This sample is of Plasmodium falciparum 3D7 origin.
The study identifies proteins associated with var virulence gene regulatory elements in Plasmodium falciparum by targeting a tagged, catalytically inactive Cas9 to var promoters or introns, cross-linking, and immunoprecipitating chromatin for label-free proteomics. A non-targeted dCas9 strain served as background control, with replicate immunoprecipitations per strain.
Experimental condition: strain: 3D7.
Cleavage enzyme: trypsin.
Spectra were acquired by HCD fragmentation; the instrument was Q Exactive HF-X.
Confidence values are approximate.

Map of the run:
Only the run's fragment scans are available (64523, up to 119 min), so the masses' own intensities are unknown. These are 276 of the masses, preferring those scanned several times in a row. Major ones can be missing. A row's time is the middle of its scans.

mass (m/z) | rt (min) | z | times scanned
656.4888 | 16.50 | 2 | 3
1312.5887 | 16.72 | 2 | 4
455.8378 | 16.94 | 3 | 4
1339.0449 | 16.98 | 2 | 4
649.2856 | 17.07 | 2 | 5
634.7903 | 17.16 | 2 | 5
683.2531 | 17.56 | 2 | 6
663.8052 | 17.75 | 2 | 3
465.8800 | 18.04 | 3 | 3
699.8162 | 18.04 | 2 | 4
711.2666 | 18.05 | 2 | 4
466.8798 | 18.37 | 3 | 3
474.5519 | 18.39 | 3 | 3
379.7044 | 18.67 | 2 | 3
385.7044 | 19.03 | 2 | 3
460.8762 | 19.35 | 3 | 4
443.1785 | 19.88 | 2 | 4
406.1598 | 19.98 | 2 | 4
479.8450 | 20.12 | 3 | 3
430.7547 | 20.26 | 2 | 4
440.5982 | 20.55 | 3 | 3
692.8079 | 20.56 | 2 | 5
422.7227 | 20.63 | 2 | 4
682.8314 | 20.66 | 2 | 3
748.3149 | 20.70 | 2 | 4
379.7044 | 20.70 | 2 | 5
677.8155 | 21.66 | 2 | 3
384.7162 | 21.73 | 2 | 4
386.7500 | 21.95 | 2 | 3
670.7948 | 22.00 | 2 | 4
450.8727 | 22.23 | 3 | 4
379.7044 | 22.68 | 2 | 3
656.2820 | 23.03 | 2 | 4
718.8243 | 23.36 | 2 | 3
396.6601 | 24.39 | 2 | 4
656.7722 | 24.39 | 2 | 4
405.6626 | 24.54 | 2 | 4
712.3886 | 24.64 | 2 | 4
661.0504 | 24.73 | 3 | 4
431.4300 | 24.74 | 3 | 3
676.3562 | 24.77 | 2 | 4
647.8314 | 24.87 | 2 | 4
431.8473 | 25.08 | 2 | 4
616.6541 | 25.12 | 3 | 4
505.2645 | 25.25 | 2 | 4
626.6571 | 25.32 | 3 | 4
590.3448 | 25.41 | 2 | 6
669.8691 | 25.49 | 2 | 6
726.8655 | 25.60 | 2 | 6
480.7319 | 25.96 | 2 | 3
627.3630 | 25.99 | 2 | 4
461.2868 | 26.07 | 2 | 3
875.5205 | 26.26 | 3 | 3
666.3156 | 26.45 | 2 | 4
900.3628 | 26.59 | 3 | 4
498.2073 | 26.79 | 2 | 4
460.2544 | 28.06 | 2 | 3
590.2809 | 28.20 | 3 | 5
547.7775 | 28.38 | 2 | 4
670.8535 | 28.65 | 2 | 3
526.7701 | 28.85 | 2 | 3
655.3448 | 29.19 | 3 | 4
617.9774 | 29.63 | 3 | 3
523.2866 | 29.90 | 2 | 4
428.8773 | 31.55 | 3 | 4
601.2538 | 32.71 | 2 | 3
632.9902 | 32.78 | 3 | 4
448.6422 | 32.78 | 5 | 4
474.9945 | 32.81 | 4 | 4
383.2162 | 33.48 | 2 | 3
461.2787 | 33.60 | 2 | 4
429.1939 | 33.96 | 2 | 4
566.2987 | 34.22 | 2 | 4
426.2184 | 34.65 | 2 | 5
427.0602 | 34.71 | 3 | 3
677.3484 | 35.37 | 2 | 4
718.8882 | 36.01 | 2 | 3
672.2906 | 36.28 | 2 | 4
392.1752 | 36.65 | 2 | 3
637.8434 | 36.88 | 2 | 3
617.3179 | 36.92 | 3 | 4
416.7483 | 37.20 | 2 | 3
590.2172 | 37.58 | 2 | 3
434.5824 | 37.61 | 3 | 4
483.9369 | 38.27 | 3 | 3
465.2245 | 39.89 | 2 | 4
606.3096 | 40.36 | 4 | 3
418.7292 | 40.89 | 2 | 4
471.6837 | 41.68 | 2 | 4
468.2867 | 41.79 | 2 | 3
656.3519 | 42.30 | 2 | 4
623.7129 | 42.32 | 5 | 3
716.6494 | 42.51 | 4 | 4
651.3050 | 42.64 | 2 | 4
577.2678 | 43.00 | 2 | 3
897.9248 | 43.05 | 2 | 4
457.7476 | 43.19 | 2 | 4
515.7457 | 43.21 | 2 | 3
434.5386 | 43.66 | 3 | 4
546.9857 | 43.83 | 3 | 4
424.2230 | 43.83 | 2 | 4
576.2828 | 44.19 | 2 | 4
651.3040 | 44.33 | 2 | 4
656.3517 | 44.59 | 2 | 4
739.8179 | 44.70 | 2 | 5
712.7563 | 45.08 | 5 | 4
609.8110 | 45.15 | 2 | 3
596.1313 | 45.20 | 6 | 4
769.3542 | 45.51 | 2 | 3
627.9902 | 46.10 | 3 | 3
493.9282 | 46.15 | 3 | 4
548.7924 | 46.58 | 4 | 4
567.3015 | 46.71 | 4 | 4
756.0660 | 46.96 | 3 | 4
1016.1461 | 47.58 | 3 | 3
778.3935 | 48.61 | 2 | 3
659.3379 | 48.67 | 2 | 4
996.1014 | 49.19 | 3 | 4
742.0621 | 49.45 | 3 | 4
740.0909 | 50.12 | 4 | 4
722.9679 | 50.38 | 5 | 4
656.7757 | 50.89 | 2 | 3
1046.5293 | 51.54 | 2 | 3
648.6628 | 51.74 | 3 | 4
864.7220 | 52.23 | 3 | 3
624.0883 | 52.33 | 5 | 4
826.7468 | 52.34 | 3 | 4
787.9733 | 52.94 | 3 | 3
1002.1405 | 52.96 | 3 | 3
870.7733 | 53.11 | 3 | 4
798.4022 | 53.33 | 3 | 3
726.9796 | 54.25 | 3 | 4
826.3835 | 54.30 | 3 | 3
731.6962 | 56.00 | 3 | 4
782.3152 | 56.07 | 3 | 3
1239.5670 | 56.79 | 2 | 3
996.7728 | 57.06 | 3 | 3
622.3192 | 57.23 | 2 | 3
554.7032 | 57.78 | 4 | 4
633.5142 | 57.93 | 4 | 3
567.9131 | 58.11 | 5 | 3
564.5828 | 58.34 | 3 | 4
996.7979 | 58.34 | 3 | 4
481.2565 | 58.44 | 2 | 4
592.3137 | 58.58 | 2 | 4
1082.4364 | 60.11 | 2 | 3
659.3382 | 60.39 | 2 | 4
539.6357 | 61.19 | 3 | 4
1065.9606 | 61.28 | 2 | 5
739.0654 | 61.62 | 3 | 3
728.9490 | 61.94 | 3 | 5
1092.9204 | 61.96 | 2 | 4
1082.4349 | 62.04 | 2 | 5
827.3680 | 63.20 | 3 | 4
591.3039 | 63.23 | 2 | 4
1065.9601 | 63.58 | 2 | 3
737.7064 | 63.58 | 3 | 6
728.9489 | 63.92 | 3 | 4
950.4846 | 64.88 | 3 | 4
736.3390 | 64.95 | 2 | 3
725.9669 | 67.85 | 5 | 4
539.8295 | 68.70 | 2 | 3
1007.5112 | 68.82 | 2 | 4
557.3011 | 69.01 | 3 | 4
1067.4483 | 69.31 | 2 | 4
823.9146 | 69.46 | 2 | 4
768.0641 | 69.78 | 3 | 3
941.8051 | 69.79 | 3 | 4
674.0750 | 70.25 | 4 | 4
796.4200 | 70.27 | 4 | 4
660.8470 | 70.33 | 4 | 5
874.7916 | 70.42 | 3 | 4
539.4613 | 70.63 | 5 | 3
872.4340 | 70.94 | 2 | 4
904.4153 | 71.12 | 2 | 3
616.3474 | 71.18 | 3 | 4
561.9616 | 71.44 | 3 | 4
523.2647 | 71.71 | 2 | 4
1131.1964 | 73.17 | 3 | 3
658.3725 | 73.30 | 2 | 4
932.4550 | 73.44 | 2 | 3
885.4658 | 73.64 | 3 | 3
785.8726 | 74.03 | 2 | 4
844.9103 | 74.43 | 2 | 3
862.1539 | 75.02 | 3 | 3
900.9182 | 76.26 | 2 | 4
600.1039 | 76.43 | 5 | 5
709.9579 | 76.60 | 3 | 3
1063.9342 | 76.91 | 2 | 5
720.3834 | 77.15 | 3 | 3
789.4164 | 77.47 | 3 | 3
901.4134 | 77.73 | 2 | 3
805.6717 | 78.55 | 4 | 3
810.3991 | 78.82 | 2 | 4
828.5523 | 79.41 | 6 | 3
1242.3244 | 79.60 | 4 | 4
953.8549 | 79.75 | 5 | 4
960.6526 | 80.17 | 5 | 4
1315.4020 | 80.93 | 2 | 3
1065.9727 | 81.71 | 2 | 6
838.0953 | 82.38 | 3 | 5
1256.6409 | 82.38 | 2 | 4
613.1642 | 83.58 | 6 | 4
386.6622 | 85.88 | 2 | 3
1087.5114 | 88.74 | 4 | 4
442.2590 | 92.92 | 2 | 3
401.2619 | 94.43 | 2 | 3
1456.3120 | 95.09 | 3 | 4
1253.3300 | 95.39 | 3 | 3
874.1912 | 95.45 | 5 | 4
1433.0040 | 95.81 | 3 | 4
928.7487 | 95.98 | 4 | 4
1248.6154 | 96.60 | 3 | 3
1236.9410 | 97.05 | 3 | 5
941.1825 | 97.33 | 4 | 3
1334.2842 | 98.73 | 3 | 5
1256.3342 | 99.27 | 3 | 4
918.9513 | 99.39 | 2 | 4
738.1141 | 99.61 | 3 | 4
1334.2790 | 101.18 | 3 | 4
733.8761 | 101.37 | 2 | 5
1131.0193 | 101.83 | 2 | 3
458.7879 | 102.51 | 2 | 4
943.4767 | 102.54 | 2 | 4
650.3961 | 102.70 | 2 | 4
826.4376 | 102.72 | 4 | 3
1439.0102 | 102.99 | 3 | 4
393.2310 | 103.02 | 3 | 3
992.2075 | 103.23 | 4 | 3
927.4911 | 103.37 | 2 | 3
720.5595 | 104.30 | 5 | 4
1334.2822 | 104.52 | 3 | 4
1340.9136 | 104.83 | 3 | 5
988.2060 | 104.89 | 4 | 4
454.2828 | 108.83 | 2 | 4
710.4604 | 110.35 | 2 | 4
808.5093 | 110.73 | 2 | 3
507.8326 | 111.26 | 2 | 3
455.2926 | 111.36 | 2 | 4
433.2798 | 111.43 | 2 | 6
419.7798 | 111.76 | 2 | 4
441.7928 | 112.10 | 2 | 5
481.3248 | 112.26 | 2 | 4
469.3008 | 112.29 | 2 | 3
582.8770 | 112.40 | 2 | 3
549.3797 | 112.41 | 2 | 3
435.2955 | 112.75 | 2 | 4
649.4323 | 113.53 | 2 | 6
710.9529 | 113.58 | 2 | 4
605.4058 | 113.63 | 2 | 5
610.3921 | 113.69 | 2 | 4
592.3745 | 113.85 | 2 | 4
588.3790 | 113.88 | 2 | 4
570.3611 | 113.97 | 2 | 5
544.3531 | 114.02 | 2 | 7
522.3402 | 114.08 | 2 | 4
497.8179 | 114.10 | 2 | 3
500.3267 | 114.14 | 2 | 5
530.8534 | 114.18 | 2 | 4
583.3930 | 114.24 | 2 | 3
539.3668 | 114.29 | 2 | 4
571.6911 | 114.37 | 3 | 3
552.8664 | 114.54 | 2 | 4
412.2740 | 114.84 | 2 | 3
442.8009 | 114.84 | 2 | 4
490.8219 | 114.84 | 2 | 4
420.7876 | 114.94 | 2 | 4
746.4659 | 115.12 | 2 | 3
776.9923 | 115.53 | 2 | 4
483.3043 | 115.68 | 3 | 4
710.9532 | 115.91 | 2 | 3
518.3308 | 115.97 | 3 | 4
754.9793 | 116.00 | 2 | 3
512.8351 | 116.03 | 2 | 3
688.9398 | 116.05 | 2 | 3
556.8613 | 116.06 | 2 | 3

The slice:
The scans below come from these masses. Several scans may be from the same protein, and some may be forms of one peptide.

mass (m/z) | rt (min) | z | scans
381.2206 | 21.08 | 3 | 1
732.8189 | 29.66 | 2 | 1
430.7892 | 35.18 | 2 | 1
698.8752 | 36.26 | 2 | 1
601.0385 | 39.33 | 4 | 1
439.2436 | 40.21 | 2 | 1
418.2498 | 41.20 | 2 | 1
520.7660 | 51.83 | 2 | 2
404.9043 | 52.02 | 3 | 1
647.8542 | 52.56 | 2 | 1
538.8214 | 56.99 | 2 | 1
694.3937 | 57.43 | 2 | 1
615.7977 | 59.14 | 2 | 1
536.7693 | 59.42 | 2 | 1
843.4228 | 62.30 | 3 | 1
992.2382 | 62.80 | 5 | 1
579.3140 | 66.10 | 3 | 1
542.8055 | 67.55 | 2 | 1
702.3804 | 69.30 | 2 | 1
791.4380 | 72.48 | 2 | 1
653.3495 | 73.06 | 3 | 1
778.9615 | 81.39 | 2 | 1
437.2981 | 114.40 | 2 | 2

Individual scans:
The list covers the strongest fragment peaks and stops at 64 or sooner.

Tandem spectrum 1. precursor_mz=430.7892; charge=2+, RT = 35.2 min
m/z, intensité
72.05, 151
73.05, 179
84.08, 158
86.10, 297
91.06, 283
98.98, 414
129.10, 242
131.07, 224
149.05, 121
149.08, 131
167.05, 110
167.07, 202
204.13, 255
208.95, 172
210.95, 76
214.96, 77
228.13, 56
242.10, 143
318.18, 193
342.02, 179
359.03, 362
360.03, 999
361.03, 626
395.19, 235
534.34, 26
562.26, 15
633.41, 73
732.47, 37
Suggested sequence: KVVFVIR (medium, 80%)
Peak assignments:
Imm-K-NH3 84.08
Imm-L/I 86.10
y4 534.34
y5 633.41
y6 732.47

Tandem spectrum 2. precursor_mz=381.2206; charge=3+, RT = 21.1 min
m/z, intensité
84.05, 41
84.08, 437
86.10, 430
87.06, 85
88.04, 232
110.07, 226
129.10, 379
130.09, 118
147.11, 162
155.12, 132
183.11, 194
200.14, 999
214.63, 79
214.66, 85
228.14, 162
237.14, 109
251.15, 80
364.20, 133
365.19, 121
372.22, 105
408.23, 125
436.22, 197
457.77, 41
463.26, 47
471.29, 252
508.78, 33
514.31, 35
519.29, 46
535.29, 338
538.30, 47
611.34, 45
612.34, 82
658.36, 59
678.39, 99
Suggested sequence: NLVHFQQKK (high, 99%)
Peak assignments:
Imm-Q-NH3 84.05
Imm-K-NH3 84.08
Imm-L/I 86.10
a1 87.06
Imm-H 110.07
y1-H2O 129.10
y1-NH3 130.09
y1 147.11
a2 200.14
b2 228.14
internal-VH 237.14
y6^2+ 408.23
y7^2+ 457.77
y8^2+ 514.31
b5 611.34
y5 678.39

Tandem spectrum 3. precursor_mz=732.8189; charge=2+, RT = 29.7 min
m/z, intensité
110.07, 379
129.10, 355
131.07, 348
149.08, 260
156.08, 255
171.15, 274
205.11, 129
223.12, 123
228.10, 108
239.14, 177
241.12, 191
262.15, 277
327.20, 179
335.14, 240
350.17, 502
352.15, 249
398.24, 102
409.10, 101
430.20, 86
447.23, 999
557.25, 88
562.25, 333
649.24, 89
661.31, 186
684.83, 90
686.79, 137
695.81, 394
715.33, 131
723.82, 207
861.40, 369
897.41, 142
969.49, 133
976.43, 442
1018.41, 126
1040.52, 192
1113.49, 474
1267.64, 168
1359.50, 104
Suggested sequence: none found

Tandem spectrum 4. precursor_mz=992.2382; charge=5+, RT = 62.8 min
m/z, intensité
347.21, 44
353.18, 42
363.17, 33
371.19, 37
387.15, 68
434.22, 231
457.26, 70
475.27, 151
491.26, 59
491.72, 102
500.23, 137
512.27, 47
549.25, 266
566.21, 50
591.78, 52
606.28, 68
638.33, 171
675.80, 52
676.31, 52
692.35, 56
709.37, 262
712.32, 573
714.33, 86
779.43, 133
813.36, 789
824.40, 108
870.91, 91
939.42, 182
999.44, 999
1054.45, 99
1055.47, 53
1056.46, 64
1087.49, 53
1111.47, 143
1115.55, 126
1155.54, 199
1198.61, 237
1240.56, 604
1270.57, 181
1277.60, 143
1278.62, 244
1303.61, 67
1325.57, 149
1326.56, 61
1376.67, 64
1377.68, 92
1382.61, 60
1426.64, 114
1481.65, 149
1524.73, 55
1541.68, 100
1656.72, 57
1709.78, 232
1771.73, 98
Suggested sequence: no reliable match

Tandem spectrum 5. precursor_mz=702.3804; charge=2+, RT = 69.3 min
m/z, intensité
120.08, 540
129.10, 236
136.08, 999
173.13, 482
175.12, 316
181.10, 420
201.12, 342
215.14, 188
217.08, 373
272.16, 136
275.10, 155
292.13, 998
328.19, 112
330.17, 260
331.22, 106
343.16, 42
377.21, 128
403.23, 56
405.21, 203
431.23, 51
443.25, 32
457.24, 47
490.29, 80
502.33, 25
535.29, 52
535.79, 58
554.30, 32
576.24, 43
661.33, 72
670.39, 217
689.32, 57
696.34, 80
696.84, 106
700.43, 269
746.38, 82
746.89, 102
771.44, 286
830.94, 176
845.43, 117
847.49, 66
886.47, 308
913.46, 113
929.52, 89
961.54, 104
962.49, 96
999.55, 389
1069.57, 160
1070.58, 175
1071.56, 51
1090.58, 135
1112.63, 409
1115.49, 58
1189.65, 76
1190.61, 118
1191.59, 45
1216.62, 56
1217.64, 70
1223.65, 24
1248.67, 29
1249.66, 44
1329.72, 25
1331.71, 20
Suggested sequence: YQIIDTPGLLDR (high, 99%)
Peak assignments:
Imm-Y 136.08
y1 175.12
internal-DT 217.08
b2-NH3 275.10
b2 292.13
internal-IDT 330.17
y3 403.23
b3 405.21
y6 670.39
y7 771.44
y8 886.47
y9 999.55
y10 1112.63
Probably co-isolated: LTVENFPIITEK, 2+, precursor 702.39. Ions: b2 215.14, y3 377.21, b4 443.25, y4 490.29, y6 700.43, y7 847.49, y8 961.54, y9 1090.58, y10 1189.65

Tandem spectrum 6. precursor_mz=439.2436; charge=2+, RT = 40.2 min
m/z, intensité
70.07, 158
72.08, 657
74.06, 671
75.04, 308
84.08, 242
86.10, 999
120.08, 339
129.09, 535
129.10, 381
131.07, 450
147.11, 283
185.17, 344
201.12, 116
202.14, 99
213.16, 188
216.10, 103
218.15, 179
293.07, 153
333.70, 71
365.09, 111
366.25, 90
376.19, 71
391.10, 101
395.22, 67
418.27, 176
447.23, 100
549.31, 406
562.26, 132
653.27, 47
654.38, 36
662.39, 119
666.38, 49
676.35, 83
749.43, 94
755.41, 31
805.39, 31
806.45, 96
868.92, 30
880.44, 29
Suggested sequence: AGSLMSLAK (high, 99%)
Peak assignments:
Imm-K-NH3 84.08
Imm-L/I 86.10
y1-H2O 129.10
y1 147.11
y2-NH3 201.12
b3 216.10
y2 218.15
y4 418.27
y5 549.31
y6 662.39
y7 749.43
y8 806.45

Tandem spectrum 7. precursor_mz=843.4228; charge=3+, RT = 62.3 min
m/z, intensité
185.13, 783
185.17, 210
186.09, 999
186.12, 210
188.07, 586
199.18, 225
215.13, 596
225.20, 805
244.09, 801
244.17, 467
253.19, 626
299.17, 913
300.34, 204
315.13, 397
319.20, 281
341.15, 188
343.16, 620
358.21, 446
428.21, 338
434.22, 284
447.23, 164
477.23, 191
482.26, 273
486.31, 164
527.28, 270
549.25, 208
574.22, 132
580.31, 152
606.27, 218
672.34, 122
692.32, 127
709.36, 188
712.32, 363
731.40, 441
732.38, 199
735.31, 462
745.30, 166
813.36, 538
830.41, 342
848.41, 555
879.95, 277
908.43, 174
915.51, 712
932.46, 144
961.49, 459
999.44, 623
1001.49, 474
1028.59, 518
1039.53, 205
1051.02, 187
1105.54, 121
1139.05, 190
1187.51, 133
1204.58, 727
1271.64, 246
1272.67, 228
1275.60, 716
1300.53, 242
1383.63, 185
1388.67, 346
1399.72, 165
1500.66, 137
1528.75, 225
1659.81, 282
Suggested sequence: LAENVNEVMEQNELALNMKNPK (high, 99%)
Peak assignments:
b2 185.13
y2 244.17
internal-ALN 299.17
internal-AEN 315.13
internal-ENV 343.16
y3 358.21
b4 428.21
y4 486.31
b5 527.28
y6 731.40
y14^2+ 830.41
y15^2+ 879.95
y8 915.51
y17^2+ 1001.49
y9 1028.59
y18^2+ 1051.02
y12 1399.72
b13 1500.66
y13 1528.75
y14 1659.81

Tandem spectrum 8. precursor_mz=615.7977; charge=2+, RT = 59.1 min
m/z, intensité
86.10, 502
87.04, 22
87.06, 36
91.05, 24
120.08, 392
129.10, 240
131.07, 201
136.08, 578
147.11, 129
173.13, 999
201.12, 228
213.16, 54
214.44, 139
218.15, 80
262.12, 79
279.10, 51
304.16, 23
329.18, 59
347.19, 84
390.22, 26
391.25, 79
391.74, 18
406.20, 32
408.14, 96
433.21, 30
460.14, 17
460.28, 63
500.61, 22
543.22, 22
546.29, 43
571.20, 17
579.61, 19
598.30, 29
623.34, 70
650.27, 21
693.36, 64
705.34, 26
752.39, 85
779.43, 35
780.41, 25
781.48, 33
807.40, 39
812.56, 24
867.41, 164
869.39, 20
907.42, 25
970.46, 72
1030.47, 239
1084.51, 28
Suggested sequence: SLYDEYLEAK (high, 99%)
Peak assignments:
Imm-L/I 86.10
y1-H2O 129.10
Imm-Y 136.08
y1 147.11
a2 173.13
b2 201.12
y2 218.15
internal-YD 279.10
y3-H2O 329.18
y3 347.19
internal-EYL 406.20
internal-YDE 408.14
y4 460.28
internal-YDEY 571.20
y5 623.34
y6 752.39
y7 867.41
y8 1030.47

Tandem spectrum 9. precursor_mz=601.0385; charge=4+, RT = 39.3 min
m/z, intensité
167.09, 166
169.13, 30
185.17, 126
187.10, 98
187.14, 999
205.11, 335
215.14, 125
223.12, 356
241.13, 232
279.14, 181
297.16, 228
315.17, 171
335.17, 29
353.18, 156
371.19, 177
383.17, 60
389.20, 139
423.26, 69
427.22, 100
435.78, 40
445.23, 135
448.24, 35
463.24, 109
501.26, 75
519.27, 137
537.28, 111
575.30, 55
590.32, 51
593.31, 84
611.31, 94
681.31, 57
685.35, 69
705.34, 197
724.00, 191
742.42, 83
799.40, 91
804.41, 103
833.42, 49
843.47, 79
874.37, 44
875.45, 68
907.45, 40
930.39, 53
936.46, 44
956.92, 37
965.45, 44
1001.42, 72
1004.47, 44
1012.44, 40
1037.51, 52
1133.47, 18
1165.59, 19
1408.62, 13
Suggested sequence: TLQEEDNDKYKTHFNDYLK (fairly high, 90%)
Peak assignments:
a2 187.14
b2 215.14
internal-LQE-H2O 353.18
internal-LQE 371.19
y9^3+ 389.20
y3 423.26
y6 799.40
y7 936.46
y15^2+ 965.45
y8 1037.51
y9 1165.59

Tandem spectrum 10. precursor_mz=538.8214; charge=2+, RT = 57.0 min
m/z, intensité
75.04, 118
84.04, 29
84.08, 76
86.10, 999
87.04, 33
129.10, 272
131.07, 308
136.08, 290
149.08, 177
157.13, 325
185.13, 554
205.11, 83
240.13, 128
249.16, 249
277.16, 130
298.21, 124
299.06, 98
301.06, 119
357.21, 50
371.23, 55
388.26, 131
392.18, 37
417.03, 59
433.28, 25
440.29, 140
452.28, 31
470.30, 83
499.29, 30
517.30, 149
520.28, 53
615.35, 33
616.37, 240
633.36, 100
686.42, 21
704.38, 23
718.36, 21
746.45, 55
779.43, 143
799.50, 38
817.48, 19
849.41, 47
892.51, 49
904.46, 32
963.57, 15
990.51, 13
Suggested sequence: LALYVEKLQ (high, 99%)
Peak assignments:
Imm-E-H2O 84.04
Imm-K-NH3 84.08
Imm-L/I 86.10
Imm-Y 136.08
a2 157.13
b2 185.13
internal-LY-CO 249.16
internal-LY 277.16
b3 298.21
internal-VEK 357.21
y3-NH3 371.23
y3 388.26
internal-YVE 392.18
internal-VEKL 470.30
y4-H2O 499.29
y4 517.30
internal-YVEK 520.28
y5 616.37
y6 779.43
b7 817.48
y7 892.51

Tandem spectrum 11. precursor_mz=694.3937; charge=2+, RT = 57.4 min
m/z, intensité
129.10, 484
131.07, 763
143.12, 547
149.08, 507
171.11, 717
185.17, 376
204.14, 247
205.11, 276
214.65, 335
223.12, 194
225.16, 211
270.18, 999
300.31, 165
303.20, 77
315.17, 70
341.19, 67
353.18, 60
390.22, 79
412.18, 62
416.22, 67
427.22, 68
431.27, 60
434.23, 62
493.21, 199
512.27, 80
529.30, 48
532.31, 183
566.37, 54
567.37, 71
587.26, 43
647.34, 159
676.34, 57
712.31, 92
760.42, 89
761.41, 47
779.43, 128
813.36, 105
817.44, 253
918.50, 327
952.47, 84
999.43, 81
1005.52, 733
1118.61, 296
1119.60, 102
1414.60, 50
Suggested sequence: GIVISTGLDTQVGK (high, 99%)
Peak assignments:
y1-H2O 129.10
a2 143.12
b2 171.11
y2 204.14
b3 270.18
y3 303.20
y4 431.27
y5 532.31
y6 647.34
y7 760.42
y8 817.44
y9 918.50
y10 1005.52
y11 1118.61

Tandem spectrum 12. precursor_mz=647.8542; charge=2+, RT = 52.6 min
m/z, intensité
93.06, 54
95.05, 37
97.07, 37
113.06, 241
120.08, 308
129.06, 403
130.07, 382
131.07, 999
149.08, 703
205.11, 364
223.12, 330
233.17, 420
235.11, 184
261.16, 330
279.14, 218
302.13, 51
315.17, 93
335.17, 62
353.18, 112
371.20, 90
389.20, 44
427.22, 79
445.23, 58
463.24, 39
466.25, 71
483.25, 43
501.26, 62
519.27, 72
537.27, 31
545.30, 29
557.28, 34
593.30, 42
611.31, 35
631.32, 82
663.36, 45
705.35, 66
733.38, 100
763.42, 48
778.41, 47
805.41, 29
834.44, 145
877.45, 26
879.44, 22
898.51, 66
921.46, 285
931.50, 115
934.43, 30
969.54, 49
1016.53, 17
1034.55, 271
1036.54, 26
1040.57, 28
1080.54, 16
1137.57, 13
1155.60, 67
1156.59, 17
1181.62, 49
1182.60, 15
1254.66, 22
Suggested sequence: IFLSTSTELQR (high, 99%)
Peak assignments:
Imm-F 120.08
a2 233.17
b2 261.16
y5-NH3^2+ 315.17
internal-LSTS 389.20
y4 545.30
y6 733.38
y7 834.44
b8 879.44
y8 921.46
y9-H2O 1016.53
y9 1034.55
y10 1181.62

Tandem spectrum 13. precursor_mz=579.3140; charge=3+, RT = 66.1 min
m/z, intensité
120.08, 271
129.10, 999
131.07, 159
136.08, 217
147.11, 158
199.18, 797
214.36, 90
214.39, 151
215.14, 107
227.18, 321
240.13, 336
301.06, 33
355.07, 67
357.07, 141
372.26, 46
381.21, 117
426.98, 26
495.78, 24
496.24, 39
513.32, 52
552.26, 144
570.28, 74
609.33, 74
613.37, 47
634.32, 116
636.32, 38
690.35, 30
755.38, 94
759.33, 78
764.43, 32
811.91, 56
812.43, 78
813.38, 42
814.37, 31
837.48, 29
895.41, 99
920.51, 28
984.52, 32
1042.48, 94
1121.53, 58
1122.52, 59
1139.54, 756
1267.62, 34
Suggested sequence: ILLEKPFGNDLDSFK (high, 99%)
Peak assignments:
Imm-F 120.08
y1-H2O 129.10
y1 147.11
a2 199.18
b2 227.18
y3 381.21
y4 496.24
y10^2+ 570.28
y5 609.33
y11^2+ 634.32
y13^2+ 755.38
y14^2+ 811.91
y8 895.41
y9 1042.48
y10-H2O 1121.53
y10-NH3 1122.52
y10 1139.54
y11 1267.62

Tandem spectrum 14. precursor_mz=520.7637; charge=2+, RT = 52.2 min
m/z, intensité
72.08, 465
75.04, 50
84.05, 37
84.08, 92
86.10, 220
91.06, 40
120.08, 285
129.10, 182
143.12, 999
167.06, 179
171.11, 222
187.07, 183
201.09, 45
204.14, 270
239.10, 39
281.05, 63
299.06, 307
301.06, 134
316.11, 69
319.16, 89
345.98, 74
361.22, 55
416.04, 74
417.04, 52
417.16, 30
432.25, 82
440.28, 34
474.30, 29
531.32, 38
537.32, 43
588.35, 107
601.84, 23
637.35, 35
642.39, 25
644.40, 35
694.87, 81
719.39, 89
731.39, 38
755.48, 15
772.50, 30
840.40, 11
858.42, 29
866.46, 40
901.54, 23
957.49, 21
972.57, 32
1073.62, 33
Suggested sequence: SSFMNIVSR (high, 99%)
Peak assignments:
Imm-V 72.08
Imm-L/I 86.10
Imm-F 120.08
y3 361.22
y4 474.30
y5 588.35
y6 719.39
y7 866.46

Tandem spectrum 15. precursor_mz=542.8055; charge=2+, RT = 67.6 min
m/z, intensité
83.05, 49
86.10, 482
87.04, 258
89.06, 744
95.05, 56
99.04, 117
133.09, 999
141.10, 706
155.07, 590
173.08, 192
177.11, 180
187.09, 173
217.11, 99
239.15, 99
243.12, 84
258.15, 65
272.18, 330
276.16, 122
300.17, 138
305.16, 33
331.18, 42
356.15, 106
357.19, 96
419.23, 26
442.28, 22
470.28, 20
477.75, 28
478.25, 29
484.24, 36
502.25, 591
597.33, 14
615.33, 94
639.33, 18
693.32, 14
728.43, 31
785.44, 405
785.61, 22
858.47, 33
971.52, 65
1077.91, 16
Suggested sequence: LWGLLPEEK (high, 99%)
Peak assignments:
Imm-L/I 86.10
y2-H2O 258.15
a2 272.18
y2 276.16
b2 300.17
internal-PEE 356.15
b3 357.19
a4 442.28
b4 470.28
y8-NH3^2+ 477.75
y8-NH3^2+ iso1 478.25
y4-H2O 484.24
y4 502.25
y5-H2O 597.33
y5 615.33
y6 728.43
y7 785.44
y8 971.52

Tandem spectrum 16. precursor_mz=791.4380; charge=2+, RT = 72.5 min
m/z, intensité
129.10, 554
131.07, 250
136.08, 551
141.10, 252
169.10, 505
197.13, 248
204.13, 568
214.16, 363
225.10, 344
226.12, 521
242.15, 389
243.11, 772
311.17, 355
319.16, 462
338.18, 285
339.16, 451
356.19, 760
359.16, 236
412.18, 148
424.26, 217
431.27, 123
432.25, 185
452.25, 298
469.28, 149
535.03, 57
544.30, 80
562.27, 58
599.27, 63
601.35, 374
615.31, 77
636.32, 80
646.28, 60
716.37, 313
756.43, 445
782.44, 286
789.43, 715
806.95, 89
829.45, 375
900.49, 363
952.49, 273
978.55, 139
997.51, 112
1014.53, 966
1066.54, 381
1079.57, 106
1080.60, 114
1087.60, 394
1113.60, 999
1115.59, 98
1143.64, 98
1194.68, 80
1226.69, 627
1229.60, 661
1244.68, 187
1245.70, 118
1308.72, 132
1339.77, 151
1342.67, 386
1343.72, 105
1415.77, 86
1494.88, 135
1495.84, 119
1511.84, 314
Suggested sequence: QNIIVNALDNIQAR (high, 99%)
Peak assignments:
b2-H2O 225.10
b2 243.11
b3-H2O 338.18
b3-NH3 339.16
b3 356.19
b4-NH3 452.25
b4 469.28
y5 601.35
y6 716.37
precursor-H2O^2+ 782.44
y7 829.45
y8 900.49
y9-NH3 997.51
y9 1014.53
y10 1113.60
y11 1226.69
y12 1339.77

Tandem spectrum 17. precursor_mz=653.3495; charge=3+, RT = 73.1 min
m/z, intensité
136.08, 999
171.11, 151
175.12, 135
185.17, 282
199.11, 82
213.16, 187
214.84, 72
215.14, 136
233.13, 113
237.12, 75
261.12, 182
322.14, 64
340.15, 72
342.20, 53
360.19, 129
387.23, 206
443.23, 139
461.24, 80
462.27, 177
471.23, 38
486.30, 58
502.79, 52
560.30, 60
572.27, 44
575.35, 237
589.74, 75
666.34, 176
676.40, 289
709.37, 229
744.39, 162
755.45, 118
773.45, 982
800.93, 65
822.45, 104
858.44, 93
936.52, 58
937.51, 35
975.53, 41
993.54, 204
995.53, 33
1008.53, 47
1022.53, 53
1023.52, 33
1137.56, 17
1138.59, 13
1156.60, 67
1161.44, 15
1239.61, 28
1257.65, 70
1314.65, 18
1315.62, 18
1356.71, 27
Suggested sequence: IVEPYVTYGYPTLSTVR (high, 99%)
Peak assignments:
Imm-Y 136.08
internal-PT-CO 171.11
y1 175.12
a2 185.17
internal-PT 199.11
b2 213.16
internal-TL 215.14
internal-PY-CO 233.13
internal-PY 261.12
internal-TYG 322.14
b3 342.20
internal-PYV 360.19
y7^2+ 387.23
internal-PYVT 461.24
y4 462.27
y5 575.35
y6 676.40
y7-H2O 755.45
y7 773.45
y8 936.52
y9-H2O 975.53
y9 993.54
b9 1022.53
y10-H2O 1138.59
y10 1156.60
y11 1257.65
y12 1356.71

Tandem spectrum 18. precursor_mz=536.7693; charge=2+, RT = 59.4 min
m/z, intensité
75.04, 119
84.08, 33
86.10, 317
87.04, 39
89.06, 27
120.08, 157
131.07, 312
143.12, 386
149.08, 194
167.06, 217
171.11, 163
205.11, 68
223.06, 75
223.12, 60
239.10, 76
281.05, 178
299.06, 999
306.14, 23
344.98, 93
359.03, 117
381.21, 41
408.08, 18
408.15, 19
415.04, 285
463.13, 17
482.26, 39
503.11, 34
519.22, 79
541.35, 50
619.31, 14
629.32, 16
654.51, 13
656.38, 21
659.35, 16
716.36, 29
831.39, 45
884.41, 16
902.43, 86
Suggested sequence: GLADSFTFSK (high, 99%)
Peak assignments:
Imm-K-NH3 84.08
Imm-L/I 86.10
Imm-F 120.08
a2 143.12
b2 171.11
y3 381.21
y4 482.26
y5 629.32
y6 716.36
y7 831.39
y8-H2O 884.41
y8 902.43

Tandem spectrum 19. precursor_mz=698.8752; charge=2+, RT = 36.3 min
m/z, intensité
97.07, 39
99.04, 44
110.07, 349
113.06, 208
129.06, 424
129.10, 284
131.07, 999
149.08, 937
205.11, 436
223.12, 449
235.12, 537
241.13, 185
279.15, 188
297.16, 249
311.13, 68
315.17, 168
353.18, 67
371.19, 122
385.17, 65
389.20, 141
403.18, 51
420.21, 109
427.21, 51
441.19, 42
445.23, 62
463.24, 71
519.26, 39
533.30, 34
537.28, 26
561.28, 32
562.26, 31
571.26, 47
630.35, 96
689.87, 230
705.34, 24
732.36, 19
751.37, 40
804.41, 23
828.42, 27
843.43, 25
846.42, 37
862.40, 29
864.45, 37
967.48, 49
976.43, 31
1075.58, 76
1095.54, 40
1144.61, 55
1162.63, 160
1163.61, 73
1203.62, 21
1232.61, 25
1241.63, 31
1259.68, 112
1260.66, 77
Suggested sequence: HPSSTLQILGSEK (high, 99%)
Peak assignments:
Imm-H 110.07
y1-H2O 129.10
b2 235.12
internal-SSTL 389.20
y4-NH3 403.18
y4 420.21
y5 533.30
y12^2+ 630.35
precursor-H2O^2+ 689.87
b7 751.37
b8 864.45
y11-H2O 1144.61
y11 1162.63
b12-H2O 1232.61
y12 1259.68

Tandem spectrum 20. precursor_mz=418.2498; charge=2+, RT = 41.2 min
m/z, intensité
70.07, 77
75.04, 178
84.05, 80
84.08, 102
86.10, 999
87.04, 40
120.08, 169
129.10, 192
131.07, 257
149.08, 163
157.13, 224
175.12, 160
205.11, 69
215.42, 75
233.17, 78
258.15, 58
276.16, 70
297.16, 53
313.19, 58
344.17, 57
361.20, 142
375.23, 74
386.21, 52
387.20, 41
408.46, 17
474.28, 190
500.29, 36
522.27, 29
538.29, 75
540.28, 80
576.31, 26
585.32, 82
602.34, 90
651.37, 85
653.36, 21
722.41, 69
Against scan 10, this peptide measures about 241.14 Da lighter. Moved by the same mass: scan 10's y4 to 276.16 (y2 here), y5 to 375.23 (y3 here), y6 to 538.29 (y4 here), y7 to 651.37 (y5 here).
Suggested sequence: LALYVEK (high, 99%)
Peak assignments:
Imm-E-H2O 84.05
Imm-K-NH3 84.08
Imm-L/I 86.10
y1-H2O 129.10
a2 157.13
y2-H2O 258.15
y2 276.16
y3 375.23
y4 538.29
y5 651.37
y6 722.41
Probably co-isolated: AGKEPGLQIWR, 3+, precursor 418.90. Ions: y1 175.12, y2 361.20, b4 386.21, y3 474.28, b6 540.28, y4 602.34, b7 653.36

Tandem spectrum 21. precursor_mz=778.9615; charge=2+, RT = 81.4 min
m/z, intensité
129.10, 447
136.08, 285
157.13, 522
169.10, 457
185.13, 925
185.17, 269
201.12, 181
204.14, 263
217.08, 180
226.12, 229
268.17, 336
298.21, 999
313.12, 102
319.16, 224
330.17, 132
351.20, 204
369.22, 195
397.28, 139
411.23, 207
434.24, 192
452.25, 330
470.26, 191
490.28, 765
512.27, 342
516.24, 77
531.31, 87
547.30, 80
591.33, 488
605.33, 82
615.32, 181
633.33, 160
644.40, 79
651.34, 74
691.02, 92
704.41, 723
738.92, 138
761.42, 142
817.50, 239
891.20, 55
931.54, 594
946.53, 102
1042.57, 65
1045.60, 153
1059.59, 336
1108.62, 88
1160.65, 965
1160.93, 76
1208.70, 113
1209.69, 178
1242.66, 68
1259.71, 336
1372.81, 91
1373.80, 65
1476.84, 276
Suggested sequence: AILVTQNILTPFAR (high, 99%)
Peak assignments:
a2 157.13
b2 185.13
internal-VT 201.12
b3 298.21
b4 397.28
y4 490.28
y5 591.33
y6 704.41
y7 817.50
y8 931.54
y9-NH3 1042.57
y9 1059.59
y10 1160.65
y11 1259.71

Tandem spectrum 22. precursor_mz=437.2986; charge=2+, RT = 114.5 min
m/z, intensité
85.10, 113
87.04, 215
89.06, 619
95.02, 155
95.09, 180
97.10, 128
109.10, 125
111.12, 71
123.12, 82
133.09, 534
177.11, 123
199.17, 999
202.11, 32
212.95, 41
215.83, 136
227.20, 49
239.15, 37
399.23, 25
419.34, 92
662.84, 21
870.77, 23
Suggested sequence: unknown

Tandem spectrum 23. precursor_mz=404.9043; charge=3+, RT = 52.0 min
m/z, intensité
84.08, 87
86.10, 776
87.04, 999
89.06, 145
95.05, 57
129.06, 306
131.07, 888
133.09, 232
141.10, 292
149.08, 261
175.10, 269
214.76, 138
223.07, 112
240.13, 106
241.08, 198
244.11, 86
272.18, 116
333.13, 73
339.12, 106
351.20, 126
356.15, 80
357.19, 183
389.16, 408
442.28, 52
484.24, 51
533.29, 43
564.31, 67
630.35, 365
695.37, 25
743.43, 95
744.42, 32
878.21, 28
Relative to scan 15, the neutral mass is about 128.09 Da heavier. Shared peaks include that scan's b3. Moved by the same mass: scan 15's y4 to 630.35 (y5 here), y5 to 743.43 (y6 here).
Suggested sequence: LWGLLPEEKK (fairly high, 90%)
Peak assignments:
Imm-K-NH3 84.08
Imm-L/I 86.10
a2 272.18
internal-PEE 356.15
b3 357.19
internal-PEEK 484.24
y4 533.29
y5 630.35
y6 743.43

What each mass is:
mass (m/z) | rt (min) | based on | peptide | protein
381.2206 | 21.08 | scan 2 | NLVHFQQKK | 60S ribosomal protein L24, putative (Q8IEM3)
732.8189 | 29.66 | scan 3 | unassigned | -
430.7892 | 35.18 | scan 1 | KVVFVIR (uncertain) | 60S ribosomal protein L7, putative (O97250), if the peptide is right
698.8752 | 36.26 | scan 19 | HPSSTLQILGSEK | Nucleolar protein 5, putative (Q8IJV7)
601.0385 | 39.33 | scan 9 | TLQEEDNDKYKTHFNDYLK | 60S ribosomal protein L5, putative (Q8ILL3)
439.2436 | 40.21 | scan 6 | AGSLMSLAK | Nucleolar protein 5, putative (Q8IJV7)
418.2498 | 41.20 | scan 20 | LALYVEK | 60S ribosomal protein L5, putative (Q8ILL3)
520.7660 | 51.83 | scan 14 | SSFMNIVSR | Nucleolar GTP-binding protein 1 (C6KSX2)
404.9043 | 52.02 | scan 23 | LWGLLPEEKK | 60S ribosomal protein L27a, putative (C6KT23)
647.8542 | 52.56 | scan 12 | IFLSTSTELQR | Nucleolar GTP-binding protein 1 (C6KSX2)
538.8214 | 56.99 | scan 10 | LALYVEKLQ | 60S ribosomal protein L5, putative (Q8ILL3)
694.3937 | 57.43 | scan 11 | GIVISTGLDTQVGK | ATP4
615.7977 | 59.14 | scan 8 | SLYDEYLEAK | Eukaryotic translation initiation factor 3 subunit C (Q8I5Y3)
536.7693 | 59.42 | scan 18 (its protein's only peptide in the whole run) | GLADSFTFSK | Regulator of chromosome condensation, putative (Q8I1Q1) (rests on one peptide)
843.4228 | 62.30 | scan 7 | LAENVNEVMEQNELALNMKNPK | Eukaryotic translation initiation factor 3 subunit C (Q8I5Y3)
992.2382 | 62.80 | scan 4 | unassigned | -
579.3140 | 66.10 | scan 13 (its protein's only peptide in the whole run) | ILLEKPFGNDLDSFK | GluPho (rests on one peptide)
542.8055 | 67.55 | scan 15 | LWGLLPEEK | 60S ribosomal protein L27a, putative (C6KT23)
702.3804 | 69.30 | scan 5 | YQIIDTPGLLDR | Nucleolar GTP-binding protein 1 (C6KSX2)
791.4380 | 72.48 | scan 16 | QNIIVNALDNIQAR | E1 ubiquitin-activating enzyme (Q8I5F9)
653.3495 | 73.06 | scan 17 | IVEPYVTYGYPTLSTVR | 60S ribosomal protein L7, putative (O97250)
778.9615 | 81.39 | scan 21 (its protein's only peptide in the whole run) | AILVTQNILTPFAR | DNA-directed RNA polymerases I, II, and III subunit RPABC1, putative (Q8ID59) (rests on one peptide)
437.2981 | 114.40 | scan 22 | unassigned | -

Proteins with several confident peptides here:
- Scans 5, 12 and 14: 3 peptides of Nucleolar GTP-binding protein 1 (PF3D7_0612900, C6KSX2). These scans cover residues 185-193, 220-231 and 629-639 of its 686 residues.
- Scans 6 and 19: 2 peptides of Nucleolar protein 5, putative (PF3D7_1008800, Q8IJV7). These scans cover residues 305-326 of its 469 residues.
- Scans 7 and 8: 2 peptides of Eukaryotic translation initiation factor 3 subunit C (PF3D7_1206200, Q8I5Y3). These scans cover residues 630-639 and 908-929 of its 984 residues.
- Scans 9, 10 and 20: 3 peptides of 60S ribosomal protein L5, putative (PF3D7_1424100, Q8ILL3). These scans cover residues 209-227 and 286-294 of its 294 residues.
- Scans 15 and 23: 2 peptides of 60S ribosomal protein L27a, putative (PF3D7_0618300, C6KT23). These scans cover residues 78-87 of its 148 residues.